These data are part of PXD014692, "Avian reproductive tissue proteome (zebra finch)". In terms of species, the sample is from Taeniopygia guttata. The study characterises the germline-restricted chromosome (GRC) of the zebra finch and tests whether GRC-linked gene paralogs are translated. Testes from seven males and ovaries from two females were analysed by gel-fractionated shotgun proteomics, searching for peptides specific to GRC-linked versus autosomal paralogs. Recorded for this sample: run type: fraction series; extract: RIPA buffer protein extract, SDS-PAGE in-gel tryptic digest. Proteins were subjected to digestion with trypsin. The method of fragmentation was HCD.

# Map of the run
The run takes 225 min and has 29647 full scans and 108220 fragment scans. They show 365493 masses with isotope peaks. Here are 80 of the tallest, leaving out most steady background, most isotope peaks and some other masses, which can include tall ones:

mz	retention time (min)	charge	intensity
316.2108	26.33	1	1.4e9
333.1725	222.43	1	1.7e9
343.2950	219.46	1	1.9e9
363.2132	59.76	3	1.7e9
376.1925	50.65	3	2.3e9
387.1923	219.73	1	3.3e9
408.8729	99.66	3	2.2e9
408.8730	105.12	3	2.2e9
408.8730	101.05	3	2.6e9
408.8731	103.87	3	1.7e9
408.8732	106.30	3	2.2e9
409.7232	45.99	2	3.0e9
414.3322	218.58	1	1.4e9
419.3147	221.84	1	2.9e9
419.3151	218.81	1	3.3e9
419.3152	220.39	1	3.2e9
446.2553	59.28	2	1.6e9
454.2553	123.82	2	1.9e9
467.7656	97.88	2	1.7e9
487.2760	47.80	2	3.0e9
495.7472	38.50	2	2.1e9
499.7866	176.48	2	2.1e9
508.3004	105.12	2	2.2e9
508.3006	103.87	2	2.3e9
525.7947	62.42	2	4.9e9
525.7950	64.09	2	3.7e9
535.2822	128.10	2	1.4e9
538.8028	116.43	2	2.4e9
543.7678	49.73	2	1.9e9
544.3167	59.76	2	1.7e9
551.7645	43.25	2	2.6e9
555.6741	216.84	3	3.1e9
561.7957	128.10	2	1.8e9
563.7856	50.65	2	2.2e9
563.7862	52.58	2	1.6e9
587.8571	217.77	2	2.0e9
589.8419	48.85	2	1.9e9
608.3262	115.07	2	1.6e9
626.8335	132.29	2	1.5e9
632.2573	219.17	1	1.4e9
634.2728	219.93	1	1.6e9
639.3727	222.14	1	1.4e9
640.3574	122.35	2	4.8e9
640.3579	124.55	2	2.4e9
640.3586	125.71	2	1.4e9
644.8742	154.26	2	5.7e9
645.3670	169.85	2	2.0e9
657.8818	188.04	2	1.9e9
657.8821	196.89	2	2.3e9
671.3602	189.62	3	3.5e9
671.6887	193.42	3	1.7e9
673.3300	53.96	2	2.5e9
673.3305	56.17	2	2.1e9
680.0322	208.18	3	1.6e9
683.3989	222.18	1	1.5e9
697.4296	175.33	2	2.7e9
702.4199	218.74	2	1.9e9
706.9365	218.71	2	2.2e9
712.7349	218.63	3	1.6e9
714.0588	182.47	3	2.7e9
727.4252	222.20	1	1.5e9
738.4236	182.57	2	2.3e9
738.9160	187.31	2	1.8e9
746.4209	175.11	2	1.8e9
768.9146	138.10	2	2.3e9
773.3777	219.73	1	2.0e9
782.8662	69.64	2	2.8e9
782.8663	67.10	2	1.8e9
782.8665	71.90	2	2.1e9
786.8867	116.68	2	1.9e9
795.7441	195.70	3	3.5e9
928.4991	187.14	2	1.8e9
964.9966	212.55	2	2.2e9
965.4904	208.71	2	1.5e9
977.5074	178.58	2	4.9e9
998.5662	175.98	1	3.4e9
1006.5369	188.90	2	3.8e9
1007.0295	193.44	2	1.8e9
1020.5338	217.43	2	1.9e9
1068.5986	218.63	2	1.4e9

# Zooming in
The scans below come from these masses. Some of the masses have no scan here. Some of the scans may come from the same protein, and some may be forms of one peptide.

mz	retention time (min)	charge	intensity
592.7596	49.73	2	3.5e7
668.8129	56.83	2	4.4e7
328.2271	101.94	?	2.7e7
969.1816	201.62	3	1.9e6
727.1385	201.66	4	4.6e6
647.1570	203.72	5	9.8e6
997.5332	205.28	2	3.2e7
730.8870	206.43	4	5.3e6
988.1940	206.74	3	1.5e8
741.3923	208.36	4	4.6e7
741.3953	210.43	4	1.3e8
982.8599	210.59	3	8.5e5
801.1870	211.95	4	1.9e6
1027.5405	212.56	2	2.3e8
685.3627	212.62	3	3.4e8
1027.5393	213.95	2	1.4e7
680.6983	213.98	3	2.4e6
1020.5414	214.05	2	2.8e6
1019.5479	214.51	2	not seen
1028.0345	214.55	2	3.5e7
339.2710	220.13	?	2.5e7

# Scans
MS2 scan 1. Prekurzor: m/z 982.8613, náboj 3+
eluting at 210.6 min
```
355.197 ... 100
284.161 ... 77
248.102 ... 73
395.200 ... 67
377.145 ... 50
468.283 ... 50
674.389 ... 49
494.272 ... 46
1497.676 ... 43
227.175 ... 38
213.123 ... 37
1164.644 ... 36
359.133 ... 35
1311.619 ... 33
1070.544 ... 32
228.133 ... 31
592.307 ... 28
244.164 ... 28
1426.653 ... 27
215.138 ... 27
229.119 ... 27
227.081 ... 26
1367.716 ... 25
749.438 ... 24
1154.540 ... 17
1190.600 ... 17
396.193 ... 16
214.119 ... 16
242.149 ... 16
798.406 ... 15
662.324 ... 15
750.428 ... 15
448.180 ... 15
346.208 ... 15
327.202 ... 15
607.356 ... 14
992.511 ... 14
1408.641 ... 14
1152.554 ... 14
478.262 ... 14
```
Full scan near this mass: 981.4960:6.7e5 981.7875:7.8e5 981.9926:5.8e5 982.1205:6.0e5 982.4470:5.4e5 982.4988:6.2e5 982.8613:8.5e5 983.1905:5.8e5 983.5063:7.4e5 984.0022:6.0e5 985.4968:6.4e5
Peak annotations: 346.208 (y3); 798.406 (y7); 1190.600 (y23++); 1367.716 (y27++); 213.123 (b2); 284.161 (b3); 355.197 (b4); 468.283 (b5); 327.202 (a4); 214.119 (int(AAA)); 242.149 (int(LAG))
Candidate sequences:
#1 (+42.01)-VAAALVEAANNVDDLAGALSKLSDLHAQK	40%
Protein: Hemoglobin alpha, subunit A (HBAA, B5G3P7) (or a close relative), if the peptide is right

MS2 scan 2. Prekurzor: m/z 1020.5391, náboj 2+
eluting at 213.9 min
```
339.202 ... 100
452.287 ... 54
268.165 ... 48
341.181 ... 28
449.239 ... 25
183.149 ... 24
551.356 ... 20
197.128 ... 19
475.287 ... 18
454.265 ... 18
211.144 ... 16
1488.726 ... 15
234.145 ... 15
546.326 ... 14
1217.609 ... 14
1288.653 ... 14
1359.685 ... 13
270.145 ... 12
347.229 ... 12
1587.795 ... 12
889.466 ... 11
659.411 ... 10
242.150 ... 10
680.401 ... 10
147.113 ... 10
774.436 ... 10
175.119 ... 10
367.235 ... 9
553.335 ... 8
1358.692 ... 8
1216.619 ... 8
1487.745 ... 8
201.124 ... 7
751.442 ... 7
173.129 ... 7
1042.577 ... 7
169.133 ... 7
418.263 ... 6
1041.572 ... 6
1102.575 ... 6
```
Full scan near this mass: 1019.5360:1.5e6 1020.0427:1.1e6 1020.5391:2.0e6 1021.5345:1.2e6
Peak annotations: 147.113 (y1); 234.145 (y2); 347.229 (y3); 418.263 (y4); 475.287 (y5); 546.326 (y6); 659.411 (y7); 774.436 (y8); 889.466 (y9); 1102.575 (y11); 1216.619 (y12); 1358.692 (y14); 1487.745 (y15); 270.145 (b3); 341.181 (b4); 454.265 (b5); 553.335 (b6); 242.150 (a3); 1359.685 (y14 13C)
Candidate sequences:
#1 (+27.99)-VAAALVEAANNVDDLAGALSK	85%
Protein: Hemoglobin alpha, subunit A (HBAA, B5G3P7) (or a close relative)

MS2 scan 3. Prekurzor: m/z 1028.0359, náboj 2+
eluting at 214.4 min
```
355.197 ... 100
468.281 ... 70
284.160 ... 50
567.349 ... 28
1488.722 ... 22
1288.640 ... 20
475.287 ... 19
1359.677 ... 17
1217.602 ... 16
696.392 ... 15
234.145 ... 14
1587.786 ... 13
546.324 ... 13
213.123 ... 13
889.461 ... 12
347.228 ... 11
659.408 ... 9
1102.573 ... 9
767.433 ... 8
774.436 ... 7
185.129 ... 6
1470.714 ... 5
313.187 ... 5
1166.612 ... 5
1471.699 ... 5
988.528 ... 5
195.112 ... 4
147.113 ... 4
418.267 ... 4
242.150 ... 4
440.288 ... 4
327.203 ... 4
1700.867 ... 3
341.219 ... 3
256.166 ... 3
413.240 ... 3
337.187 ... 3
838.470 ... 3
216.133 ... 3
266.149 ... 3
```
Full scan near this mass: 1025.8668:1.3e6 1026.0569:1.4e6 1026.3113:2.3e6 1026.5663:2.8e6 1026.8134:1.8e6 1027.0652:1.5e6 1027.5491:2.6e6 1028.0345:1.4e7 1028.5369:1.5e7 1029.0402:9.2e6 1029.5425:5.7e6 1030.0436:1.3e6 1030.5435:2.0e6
Peak annotations: no assignments
Candidate sequences: unknown

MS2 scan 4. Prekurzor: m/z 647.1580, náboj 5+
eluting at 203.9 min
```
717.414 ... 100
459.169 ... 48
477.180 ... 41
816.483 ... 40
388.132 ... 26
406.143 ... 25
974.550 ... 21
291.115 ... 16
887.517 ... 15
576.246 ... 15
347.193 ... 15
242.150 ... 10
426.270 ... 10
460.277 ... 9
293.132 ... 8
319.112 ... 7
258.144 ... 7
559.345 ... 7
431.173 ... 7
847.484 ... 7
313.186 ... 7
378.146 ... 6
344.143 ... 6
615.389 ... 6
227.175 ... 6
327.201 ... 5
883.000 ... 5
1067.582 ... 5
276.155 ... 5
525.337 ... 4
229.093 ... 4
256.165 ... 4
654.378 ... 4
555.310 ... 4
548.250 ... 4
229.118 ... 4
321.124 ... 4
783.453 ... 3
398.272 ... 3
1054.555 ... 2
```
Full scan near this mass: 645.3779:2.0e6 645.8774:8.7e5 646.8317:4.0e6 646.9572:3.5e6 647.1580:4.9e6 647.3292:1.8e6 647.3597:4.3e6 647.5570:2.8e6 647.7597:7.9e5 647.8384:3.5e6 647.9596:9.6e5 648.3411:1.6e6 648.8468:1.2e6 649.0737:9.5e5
Peak annotations: 615.389 (y5); 1067.582 (y9); 242.150 (b3); 313.186 (b4); 426.270 (b5); 525.337 (b6); 654.378 (b7); 398.272 (a5)
Candidate sequences:
#1 VAAALVEAANNVDDLAGALSK(+58.01)LSDLHAQKLR	30%
Protein: Hemoglobin alpha, subunit A (HBAA, B5G3P7) (or a close relative), if the peptide is right

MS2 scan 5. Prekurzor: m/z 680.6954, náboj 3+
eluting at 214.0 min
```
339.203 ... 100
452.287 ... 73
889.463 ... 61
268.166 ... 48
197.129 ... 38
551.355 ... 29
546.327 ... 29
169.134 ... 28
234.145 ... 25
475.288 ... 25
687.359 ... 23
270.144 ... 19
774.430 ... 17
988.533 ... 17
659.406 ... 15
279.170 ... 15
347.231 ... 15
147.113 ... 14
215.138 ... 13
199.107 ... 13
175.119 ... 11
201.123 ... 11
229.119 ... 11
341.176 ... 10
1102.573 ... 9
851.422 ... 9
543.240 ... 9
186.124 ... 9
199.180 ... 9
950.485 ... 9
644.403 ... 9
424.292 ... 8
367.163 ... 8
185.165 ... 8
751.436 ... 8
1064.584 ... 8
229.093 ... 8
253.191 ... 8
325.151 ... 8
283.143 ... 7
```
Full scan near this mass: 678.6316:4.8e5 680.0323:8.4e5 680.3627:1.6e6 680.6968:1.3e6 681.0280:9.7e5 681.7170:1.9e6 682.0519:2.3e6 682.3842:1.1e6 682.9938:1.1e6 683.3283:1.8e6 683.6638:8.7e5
The same neutral mass as scan 2, at another charge and at about the same time. The peaks in common include that scan's y2, y3, y5, y6, y7, y8, y9 and y11.
Peak annotations: 147.113 (y1); 234.145 (y2); 347.231 (y3); 475.288 (y5); 546.327 (y6); 659.406 (y7); 774.430 (y8); 889.463 (y9); 988.533 (y10); 1102.573 (y11); 199.107 (b2); 270.144 (b3); 341.176 (b4); 201.123 (y4-NH3++)
Candidate sequences:
#1 (+27.99)-VAAALVEAANNVDDLAGALSK	75%
Protein: Hemoglobin alpha, subunit A (HBAA, B5G3P7) (or a close relative), if the peptide is right

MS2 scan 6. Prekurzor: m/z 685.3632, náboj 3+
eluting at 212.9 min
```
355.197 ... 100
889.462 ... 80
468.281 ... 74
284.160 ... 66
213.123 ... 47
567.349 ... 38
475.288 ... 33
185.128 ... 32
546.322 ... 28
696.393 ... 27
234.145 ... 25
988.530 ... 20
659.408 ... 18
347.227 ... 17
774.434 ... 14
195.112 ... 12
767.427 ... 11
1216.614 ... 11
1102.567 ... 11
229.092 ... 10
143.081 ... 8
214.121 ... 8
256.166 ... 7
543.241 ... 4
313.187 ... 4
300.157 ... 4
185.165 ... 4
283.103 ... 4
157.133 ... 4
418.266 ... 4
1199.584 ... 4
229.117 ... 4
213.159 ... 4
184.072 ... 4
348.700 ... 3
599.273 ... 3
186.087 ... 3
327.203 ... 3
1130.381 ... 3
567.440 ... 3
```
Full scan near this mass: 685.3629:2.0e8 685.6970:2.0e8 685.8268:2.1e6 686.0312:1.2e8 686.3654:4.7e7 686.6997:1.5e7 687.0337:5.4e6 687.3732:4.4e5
Against scan 2, this peptide measures about 14.00 Da heavier. The peaks in common include that scan's y4, y5, y6, y7, y8, y9, y11 and y12. Moved by the same mass: that scan's b5 to 468.281, b6 to 567.349.
Peak annotations: 234.145 (y2); 347.227 (y3); 418.266 (y4); 475.288 (y5); 546.322 (y6); 659.408 (y7); 774.434 (y8); 889.462 (y9); 988.530 (y10); 1102.567 (y11); 1216.614 (y12); 213.123 (b2); 284.160 (b3); 355.197 (b4); 468.281 (b5); 567.349 (b6); 696.393 (b7); 767.427 (b8); 1199.584 (y12-NH3); 195.112 (b2-H2O); 185.128 (a2); 256.166 (a3); 327.203 (a4); 143.081 (int(AA)); 185.165 (int(LV-CO)); 186.087 (int(AN)); 213.159 (int(LV)); 214.121 (int(NV)); 229.092 (int(NN)); 229.117 (int(VE)); 300.157 (int(VEA)); 313.187 (int(LAGA))
Candidate sequences:
#1 (+42.01)-VAAALVEAANNVDDLAGALSK	90%
Protein: Hemoglobin alpha, subunit A (HBAA, B5G3P7) (or a close relative)

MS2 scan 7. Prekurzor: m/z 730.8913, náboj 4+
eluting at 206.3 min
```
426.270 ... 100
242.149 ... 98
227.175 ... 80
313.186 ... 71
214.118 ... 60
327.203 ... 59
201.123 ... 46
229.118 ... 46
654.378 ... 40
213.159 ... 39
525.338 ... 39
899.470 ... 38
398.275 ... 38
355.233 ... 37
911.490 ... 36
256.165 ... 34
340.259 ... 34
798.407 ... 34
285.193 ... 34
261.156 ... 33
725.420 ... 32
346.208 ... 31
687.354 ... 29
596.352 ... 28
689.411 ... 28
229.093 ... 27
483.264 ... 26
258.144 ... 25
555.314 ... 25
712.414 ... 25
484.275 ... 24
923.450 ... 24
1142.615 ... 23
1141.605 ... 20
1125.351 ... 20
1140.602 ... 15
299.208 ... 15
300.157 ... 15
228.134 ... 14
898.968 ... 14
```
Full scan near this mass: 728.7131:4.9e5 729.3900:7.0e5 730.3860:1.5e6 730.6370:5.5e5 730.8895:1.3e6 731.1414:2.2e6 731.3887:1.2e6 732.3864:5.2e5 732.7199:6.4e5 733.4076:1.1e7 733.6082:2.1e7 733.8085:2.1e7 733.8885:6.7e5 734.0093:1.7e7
Peak annotations: no assignments
Candidate sequences: unassigned

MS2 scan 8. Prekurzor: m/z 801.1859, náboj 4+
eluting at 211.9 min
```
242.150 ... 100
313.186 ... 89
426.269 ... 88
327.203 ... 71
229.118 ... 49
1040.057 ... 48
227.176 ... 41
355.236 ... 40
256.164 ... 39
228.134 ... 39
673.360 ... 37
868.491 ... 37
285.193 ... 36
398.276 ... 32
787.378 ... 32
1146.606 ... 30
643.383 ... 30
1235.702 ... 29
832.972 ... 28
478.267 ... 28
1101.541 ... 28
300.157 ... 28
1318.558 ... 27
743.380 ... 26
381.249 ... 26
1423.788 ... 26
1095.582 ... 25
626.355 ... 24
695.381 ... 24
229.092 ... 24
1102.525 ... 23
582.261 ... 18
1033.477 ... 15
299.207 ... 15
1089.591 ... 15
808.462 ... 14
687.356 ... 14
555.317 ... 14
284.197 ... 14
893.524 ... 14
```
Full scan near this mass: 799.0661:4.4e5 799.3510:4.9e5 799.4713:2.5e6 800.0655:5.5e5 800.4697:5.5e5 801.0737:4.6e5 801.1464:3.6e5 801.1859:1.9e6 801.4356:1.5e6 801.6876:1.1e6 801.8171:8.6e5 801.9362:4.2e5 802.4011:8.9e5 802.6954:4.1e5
Peak annotations: 643.383 (y5); 893.524 (y7); 1095.582 (y9); 1423.788 (y12); 832.972 (y15++); 868.491 (y16++); 1040.057 (y19++); 1089.591 (y20++); 1146.606 (y21++); 242.150 (b3); 313.186 (b4); 426.269 (b5); 555.317 (y4-NH3); 626.355 (y5-NH3); 285.193 (a4); 398.276 (a5); 229.092 (int(NN)); 229.118 (int(VE)); 256.164 (int(AAL)); 284.197 (int(ALV)); 327.203 (int(AAAL))
Candidate sequences:
#1 VAAALVEAANNVDDLAGALSKLSDLHAQK(+27.99)LR	30%
Protein: Hemoglobin alpha, subunit A (HBAA, B5G3P7) (or a close relative), if the peptide is right

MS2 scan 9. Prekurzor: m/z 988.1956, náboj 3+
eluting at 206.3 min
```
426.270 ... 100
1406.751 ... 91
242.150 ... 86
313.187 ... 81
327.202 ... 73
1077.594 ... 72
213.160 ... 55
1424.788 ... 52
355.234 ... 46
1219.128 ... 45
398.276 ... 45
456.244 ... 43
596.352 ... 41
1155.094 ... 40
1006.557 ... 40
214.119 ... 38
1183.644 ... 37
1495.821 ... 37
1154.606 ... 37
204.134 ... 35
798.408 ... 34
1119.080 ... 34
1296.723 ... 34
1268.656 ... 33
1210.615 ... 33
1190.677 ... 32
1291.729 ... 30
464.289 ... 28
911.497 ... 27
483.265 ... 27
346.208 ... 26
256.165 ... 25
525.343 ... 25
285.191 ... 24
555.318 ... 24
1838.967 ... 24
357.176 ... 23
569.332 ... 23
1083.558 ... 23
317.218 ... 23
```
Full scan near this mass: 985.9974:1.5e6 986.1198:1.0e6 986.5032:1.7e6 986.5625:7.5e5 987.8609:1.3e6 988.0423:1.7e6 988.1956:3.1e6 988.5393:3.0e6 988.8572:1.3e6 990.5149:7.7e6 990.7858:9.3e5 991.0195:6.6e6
Peak annotations: 346.208 (y3); 483.265 (y4); 596.352 (y5); 798.408 (y7); 911.497 (y8); 456.244 (y8++); 1155.094 (y22++); 242.150 (b3); 313.187 (b4); 426.270 (b5); 525.343 (b6); 1210.615 (y23-H2O++); 285.191 (a4); 398.276 (a5); 214.119 (int(AAA)); 256.165 (int(AAL)); 327.202 (int(AAAL)); 355.234 (int(AALV)); 357.176 (int(DLAG))
Candidate sequences:
#1 VAAALVEAANNVDDLAGALSK(+58.01)LSDLHAQK	35%
Protein: Hemoglobin alpha, subunit A (HBAA, B5G3P7) (or a close relative), if the peptide is right

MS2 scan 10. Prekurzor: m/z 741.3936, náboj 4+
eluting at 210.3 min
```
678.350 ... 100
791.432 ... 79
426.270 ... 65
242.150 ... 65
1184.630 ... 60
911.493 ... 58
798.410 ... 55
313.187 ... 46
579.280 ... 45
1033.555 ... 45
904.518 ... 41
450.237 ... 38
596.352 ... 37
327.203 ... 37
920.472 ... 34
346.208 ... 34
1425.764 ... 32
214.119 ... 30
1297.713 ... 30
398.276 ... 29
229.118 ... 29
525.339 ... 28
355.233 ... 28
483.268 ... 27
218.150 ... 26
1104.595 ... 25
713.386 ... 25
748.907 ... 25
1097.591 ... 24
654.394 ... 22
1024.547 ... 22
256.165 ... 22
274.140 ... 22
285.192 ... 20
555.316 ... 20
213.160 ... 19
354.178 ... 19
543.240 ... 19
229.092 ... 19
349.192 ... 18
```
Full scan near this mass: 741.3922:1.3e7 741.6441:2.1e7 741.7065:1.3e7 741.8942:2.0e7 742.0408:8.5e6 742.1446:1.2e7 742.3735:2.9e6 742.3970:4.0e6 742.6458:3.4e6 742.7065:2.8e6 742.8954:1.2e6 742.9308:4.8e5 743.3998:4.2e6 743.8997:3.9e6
Peak annotations: 346.208 (y3); 483.268 (y4); 596.352 (y5); 798.410 (y7); 911.493 (y8); 1097.591 (y9); 1184.630 (y10); 1297.713 (y11); 1425.764 (y13); 713.386 (y13++); 748.907 (y14++); 920.472 (y17++); 242.150 (b3); 313.187 (b4); 426.270 (b5); 525.339 (b6); 1024.547 (b11); 285.192 (a4); 398.276 (a5); 213.160 (int(LV)); 214.119 (int(NV)); 229.092 (int(NN)); 229.118 (int(VE)); 256.165 (int(AAL)); 274.140 (int(SK(+58.01))); 327.203 (int(AAAL)); 355.233 (int(AALV))
Candidate sequences:
#1 VAAALVEAANNVDDLAGALSK(+58.01)LSDLHAQK	75%
Protein: Hemoglobin alpha, subunit A (HBAA, B5G3P7) (or a close relative), if the peptide is right

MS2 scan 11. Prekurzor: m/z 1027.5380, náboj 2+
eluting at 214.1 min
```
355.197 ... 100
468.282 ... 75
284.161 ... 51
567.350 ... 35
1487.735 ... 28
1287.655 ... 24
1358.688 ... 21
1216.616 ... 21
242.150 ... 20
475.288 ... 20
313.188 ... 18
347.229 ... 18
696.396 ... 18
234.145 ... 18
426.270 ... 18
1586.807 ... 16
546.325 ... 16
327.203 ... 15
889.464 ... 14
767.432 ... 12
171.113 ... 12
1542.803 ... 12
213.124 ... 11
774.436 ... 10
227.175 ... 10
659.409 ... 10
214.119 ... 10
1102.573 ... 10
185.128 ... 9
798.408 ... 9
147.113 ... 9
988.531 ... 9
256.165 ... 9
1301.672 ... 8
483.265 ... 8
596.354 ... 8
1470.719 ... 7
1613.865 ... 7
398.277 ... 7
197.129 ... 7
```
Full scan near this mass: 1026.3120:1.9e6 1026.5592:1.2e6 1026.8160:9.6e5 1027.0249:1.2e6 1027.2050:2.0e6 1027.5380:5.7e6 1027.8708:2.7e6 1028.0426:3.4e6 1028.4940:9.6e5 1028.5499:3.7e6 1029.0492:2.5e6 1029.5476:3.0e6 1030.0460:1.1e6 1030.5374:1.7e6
Same neutral mass as scan 6, in a different charge state. The peaks in common include scan 6's y5, y6, y7, y8, y9, y10, y11 and y12.
Peak annotations: 147.113 (y1); 234.145 (y2); 347.229 (y3); 475.288 (y5); 546.325 (y6); 659.409 (y7); 774.436 (y8); 889.464 (y9); 988.531 (y10); 1102.573 (y11); 1216.616 (y12); 1287.655 (y13); 1358.688 (y14); 1487.735 (y15); 1586.807 (y16); 213.124 (b2); 284.161 (b3); 355.197 (b4); 468.282 (b5); 567.350 (b6); 696.396 (b7); 767.432 (b8); 1470.719 (y15-NH3); 185.128 (a2); 256.165 (a3); 327.203 (a4); 214.119 (int(NV)); 242.150 (int(LAG)); 313.188 (int(LAGA))
Candidate sequences:
#1 (+42.01)-VAAALVEAANNVDDLAGALSK	90%
Protein: Hemoglobin alpha, subunit A (HBAA, B5G3P7) (or a close relative)

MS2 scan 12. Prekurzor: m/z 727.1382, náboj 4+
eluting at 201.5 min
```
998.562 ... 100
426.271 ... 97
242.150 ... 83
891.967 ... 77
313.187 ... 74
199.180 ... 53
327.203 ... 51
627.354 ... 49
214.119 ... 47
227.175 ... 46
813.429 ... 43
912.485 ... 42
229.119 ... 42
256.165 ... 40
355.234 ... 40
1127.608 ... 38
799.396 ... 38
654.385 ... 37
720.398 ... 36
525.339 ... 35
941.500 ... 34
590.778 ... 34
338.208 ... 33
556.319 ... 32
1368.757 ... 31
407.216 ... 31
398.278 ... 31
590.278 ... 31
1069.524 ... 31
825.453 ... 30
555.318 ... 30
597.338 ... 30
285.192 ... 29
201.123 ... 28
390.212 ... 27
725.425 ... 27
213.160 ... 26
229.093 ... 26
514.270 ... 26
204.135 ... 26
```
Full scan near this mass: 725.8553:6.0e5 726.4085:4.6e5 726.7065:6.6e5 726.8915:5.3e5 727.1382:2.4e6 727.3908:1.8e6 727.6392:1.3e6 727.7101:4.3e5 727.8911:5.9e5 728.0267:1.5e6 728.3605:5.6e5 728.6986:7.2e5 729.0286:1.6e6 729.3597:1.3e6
Peak annotations: 597.338 (y5); 799.396 (y7); 912.485 (y8); 1127.608 (y10); 1368.757 (y13); 720.398 (y14++); 891.967 (y17++); 941.500 (y18++); 242.150 (b3); 313.187 (b4); 426.271 (b5); 525.339 (b6); 654.385 (b7); 725.425 (b8); 825.453 (y16-H2O++); 285.192 (a4); 398.278 (a5); 201.123 (int(LS)); 213.160 (int(LV)); 214.119 (int(NV)); 229.093 (int(NN)); 229.119 (int(VE)); 256.165 (int(AAL)); 327.203 (int(AAAL)); 355.234 (int(AALV))
Candidate sequences:
#1 VAAALVEAANNVDDLAGALSKLSDLHAQ(+0.98)K	95%
Protein: Hemoglobin alpha, subunit A (HBAA, B5G3P7) (or a close relative)

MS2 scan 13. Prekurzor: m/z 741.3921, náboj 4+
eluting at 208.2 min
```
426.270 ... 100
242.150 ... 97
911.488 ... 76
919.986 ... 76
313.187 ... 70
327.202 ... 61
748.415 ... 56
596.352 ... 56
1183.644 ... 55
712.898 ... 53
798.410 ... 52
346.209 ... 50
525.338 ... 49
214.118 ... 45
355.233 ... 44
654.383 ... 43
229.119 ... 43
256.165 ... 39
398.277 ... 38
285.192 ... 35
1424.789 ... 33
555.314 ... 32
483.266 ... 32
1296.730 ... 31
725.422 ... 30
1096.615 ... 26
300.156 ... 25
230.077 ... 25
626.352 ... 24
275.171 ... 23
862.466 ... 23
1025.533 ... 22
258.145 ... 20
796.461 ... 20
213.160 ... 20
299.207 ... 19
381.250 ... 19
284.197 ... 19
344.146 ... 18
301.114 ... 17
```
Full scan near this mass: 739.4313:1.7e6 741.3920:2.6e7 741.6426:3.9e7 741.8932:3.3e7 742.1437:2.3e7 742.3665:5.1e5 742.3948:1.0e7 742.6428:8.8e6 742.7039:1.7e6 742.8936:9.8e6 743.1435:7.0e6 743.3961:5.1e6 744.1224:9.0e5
Peak annotations: 275.171 (y2); 346.209 (y3); 483.266 (y4); 596.352 (y5); 798.410 (y7); 911.488 (y8); 242.150 (b3); 313.187 (b4); 426.270 (b5); 525.338 (b6); 654.383 (b7); 725.422 (b8); 796.461 (b9); 258.145 (y2-NH3); 285.192 (a4); 398.277 (a5); 213.160 (int(LV)); 214.118 (int(NV)); 229.119 (int(VE)); 256.165 (int(AAL)); 284.197 (int(ALV)); 300.156 (int(VEA)); 327.202 (int(AAAL)); 344.146 (int(DDL)); 355.233 (int(AALV))
Candidate sequences:
#1 VAAALVEAANNVDDLAGALSK(+58.01)LSDLHAQK	35%
Protein: Hemoglobin alpha, subunit A (HBAA, B5G3P7) (or a close relative), if the peptide is right

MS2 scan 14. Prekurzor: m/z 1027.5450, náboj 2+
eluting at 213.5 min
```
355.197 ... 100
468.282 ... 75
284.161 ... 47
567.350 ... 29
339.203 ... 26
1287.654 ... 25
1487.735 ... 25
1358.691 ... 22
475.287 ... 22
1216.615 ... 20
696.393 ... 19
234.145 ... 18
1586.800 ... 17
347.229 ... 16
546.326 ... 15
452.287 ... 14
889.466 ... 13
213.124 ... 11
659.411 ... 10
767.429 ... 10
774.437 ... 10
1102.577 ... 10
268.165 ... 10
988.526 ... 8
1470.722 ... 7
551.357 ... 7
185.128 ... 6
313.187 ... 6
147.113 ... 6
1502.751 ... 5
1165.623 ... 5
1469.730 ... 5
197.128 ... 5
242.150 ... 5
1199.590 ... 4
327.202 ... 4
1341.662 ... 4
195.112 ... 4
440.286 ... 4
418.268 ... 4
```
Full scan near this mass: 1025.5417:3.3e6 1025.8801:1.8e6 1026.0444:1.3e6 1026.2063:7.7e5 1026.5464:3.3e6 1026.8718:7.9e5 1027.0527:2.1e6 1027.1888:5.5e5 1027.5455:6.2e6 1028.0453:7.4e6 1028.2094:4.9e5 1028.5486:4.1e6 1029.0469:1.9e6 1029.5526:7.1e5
The same neutral mass as scan 6, at another charge. Recurring here: that scan's y5, y6, y7, y8, y9, y10, y11 and y12.
Peak annotations: 147.113 (y1); 234.145 (y2); 347.229 (y3); 418.268 (y4); 475.287 (y5); 546.326 (y6); 659.411 (y7); 774.437 (y8); 889.466 (y9); 988.526 (y10); 1102.577 (y11); 1216.615 (y12); 1287.654 (y13); 1358.691 (y14); 1487.735 (y15); 1586.800 (y16); 213.124 (b2); 284.161 (b3); 355.197 (b4); 468.282 (b5); 567.350 (b6); 696.393 (b7); 767.429 (b8); 1165.623 (b12); 1199.590 (y12-NH3); 1341.662 (y14-NH3); 1469.730 (y15-H2O); 195.112 (b2-H2O); 185.128 (a2); 327.202 (a4); 440.286 (a5); 242.150 (int(LAG)); 313.187 (int(LAGA)); 1470.722 (y15-H2O 13C)
Candidate sequences:
#1 (+42.01)-VAAALVEAANNVDDLAGALSK	90%
Protein: Hemoglobin alpha, subunit A (HBAA, B5G3P7) (or a close relative)

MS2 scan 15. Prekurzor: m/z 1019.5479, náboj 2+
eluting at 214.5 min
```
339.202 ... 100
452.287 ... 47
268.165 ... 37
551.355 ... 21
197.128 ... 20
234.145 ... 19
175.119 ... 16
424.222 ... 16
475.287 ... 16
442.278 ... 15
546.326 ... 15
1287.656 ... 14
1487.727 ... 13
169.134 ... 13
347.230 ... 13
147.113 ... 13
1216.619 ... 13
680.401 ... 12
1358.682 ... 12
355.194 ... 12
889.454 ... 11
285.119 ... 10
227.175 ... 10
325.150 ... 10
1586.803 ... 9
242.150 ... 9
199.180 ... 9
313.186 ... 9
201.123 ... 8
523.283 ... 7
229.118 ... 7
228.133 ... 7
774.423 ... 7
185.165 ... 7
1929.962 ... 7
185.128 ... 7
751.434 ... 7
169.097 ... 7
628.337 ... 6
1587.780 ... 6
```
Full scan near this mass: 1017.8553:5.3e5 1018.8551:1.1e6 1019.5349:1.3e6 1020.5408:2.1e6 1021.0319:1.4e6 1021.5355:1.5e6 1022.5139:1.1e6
Relative to scan 2, this peptide measures about 1.98 Da lighter. Shared peaks include that scan's y2, y3, y5, y6, y9, y12, y14 and y15. Shifted by that mass: scan 2's b3 to 268.165, b4 to 339.202, b5 to 452.287, b6 to 551.355.
Peak annotations: 147.113 (y1); 234.145 (y2); 347.230 (y3); 475.287 (y5); 546.326 (y6); 889.454 (y9); 1216.619 (y12); 1287.656 (y13); 1358.682 (y14); 1487.727 (y15); 1586.803 (y16); 197.128 (b2); 268.165 (b3); 339.202 (b4); 452.287 (b5); 551.355 (b6); 680.401 (b7); 751.434 (b8); 169.134 (a2); 185.128 (int(AL)); 201.123 (int(LS)); 229.118 (int(VE)); 242.150 (int(LAG)); 313.186 (int(LAGA))
Candidate sequences:
#1 (+26.02)-VAAALVEAANNVDDLAGALSK	90%
Protein: Hemoglobin alpha, subunit A (HBAA, B5G3P7) (or a close relative)

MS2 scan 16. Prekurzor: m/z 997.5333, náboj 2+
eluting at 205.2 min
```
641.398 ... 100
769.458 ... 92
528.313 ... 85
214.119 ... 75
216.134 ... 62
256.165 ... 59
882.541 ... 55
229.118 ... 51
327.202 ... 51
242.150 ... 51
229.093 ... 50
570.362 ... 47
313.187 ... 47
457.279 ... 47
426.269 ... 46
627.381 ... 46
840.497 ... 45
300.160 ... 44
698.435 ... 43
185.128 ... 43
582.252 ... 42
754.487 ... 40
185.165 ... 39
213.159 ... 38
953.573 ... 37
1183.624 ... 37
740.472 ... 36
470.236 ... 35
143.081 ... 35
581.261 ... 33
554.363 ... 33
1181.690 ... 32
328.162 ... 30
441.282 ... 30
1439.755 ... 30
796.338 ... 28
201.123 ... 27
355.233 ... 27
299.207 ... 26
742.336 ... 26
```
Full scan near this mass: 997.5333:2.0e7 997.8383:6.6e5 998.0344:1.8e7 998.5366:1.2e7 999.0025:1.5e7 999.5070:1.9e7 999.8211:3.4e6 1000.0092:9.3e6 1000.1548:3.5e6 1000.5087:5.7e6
Peak annotations: no assignments
Candidate sequences: unassigned

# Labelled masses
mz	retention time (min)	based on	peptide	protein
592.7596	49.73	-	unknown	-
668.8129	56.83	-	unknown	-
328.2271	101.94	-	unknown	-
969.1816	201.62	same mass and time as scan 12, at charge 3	VAAALVEAANNVDDLAGALSKLSDLHAQ(+0.98)K	HBAA (or a close relative)
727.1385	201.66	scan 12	VAAALVEAANNVDDLAGALSKLSDLHAQ(+0.98)K	HBAA (or a close relative)
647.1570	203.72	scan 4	VAAALVEAANNVDDLAGALSK(+58.01)LSDLHAQKLR (only a guess)	HBAA (or a close relative), if the peptide is right
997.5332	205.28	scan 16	unknown	-
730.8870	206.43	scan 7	unknown	-
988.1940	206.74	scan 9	VAAALVEAANNVDDLAGALSK(+58.01)LSDLHAQK (only a guess)	HBAA (or a close relative), if the peptide is right
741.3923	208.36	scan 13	VAAALVEAANNVDDLAGALSK(+58.01)LSDLHAQK (only a guess)	HBAA (or a close relative), if the peptide is right
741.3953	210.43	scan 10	VAAALVEAANNVDDLAGALSK(+58.01)LSDLHAQK (uncertain)	HBAA (or a close relative), if the peptide is right
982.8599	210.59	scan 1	(+42.01)-VAAALVEAANNVDDLAGALSKLSDLHAQK (only a guess)	HBAA (or a close relative), if the peptide is right
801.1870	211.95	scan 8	VAAALVEAANNVDDLAGALSKLSDLHAQK(+27.99)LR (only a guess)	HBAA (or a close relative), if the peptide is right
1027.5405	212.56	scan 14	(+42.01)-VAAALVEAANNVDDLAGALSK	HBAA (or a close relative)
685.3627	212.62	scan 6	(+42.01)-VAAALVEAANNVDDLAGALSK	HBAA (or a close relative)
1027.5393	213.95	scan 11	(+42.01)-VAAALVEAANNVDDLAGALSK	HBAA (or a close relative)
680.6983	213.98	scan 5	(+27.99)-VAAALVEAANNVDDLAGALSK (uncertain)	HBAA (or a close relative), if the peptide is right
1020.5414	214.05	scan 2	(+27.99)-VAAALVEAANNVDDLAGALSK	HBAA (or a close relative)
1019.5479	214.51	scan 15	(+26.02)-VAAALVEAANNVDDLAGALSK	HBAA (or a close relative)
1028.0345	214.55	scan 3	unknown	-
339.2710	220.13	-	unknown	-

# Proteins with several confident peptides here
- Scans 2, 6, 11, 12, 14 and 15: 2 peptides of Hemoglobin alpha, subunit A (HBAA, B5G3P7). These scans cover residues 63-91 of its 142 residues. Scans 1, 4, 5, 8, 9, 10 and 13 may belong here too.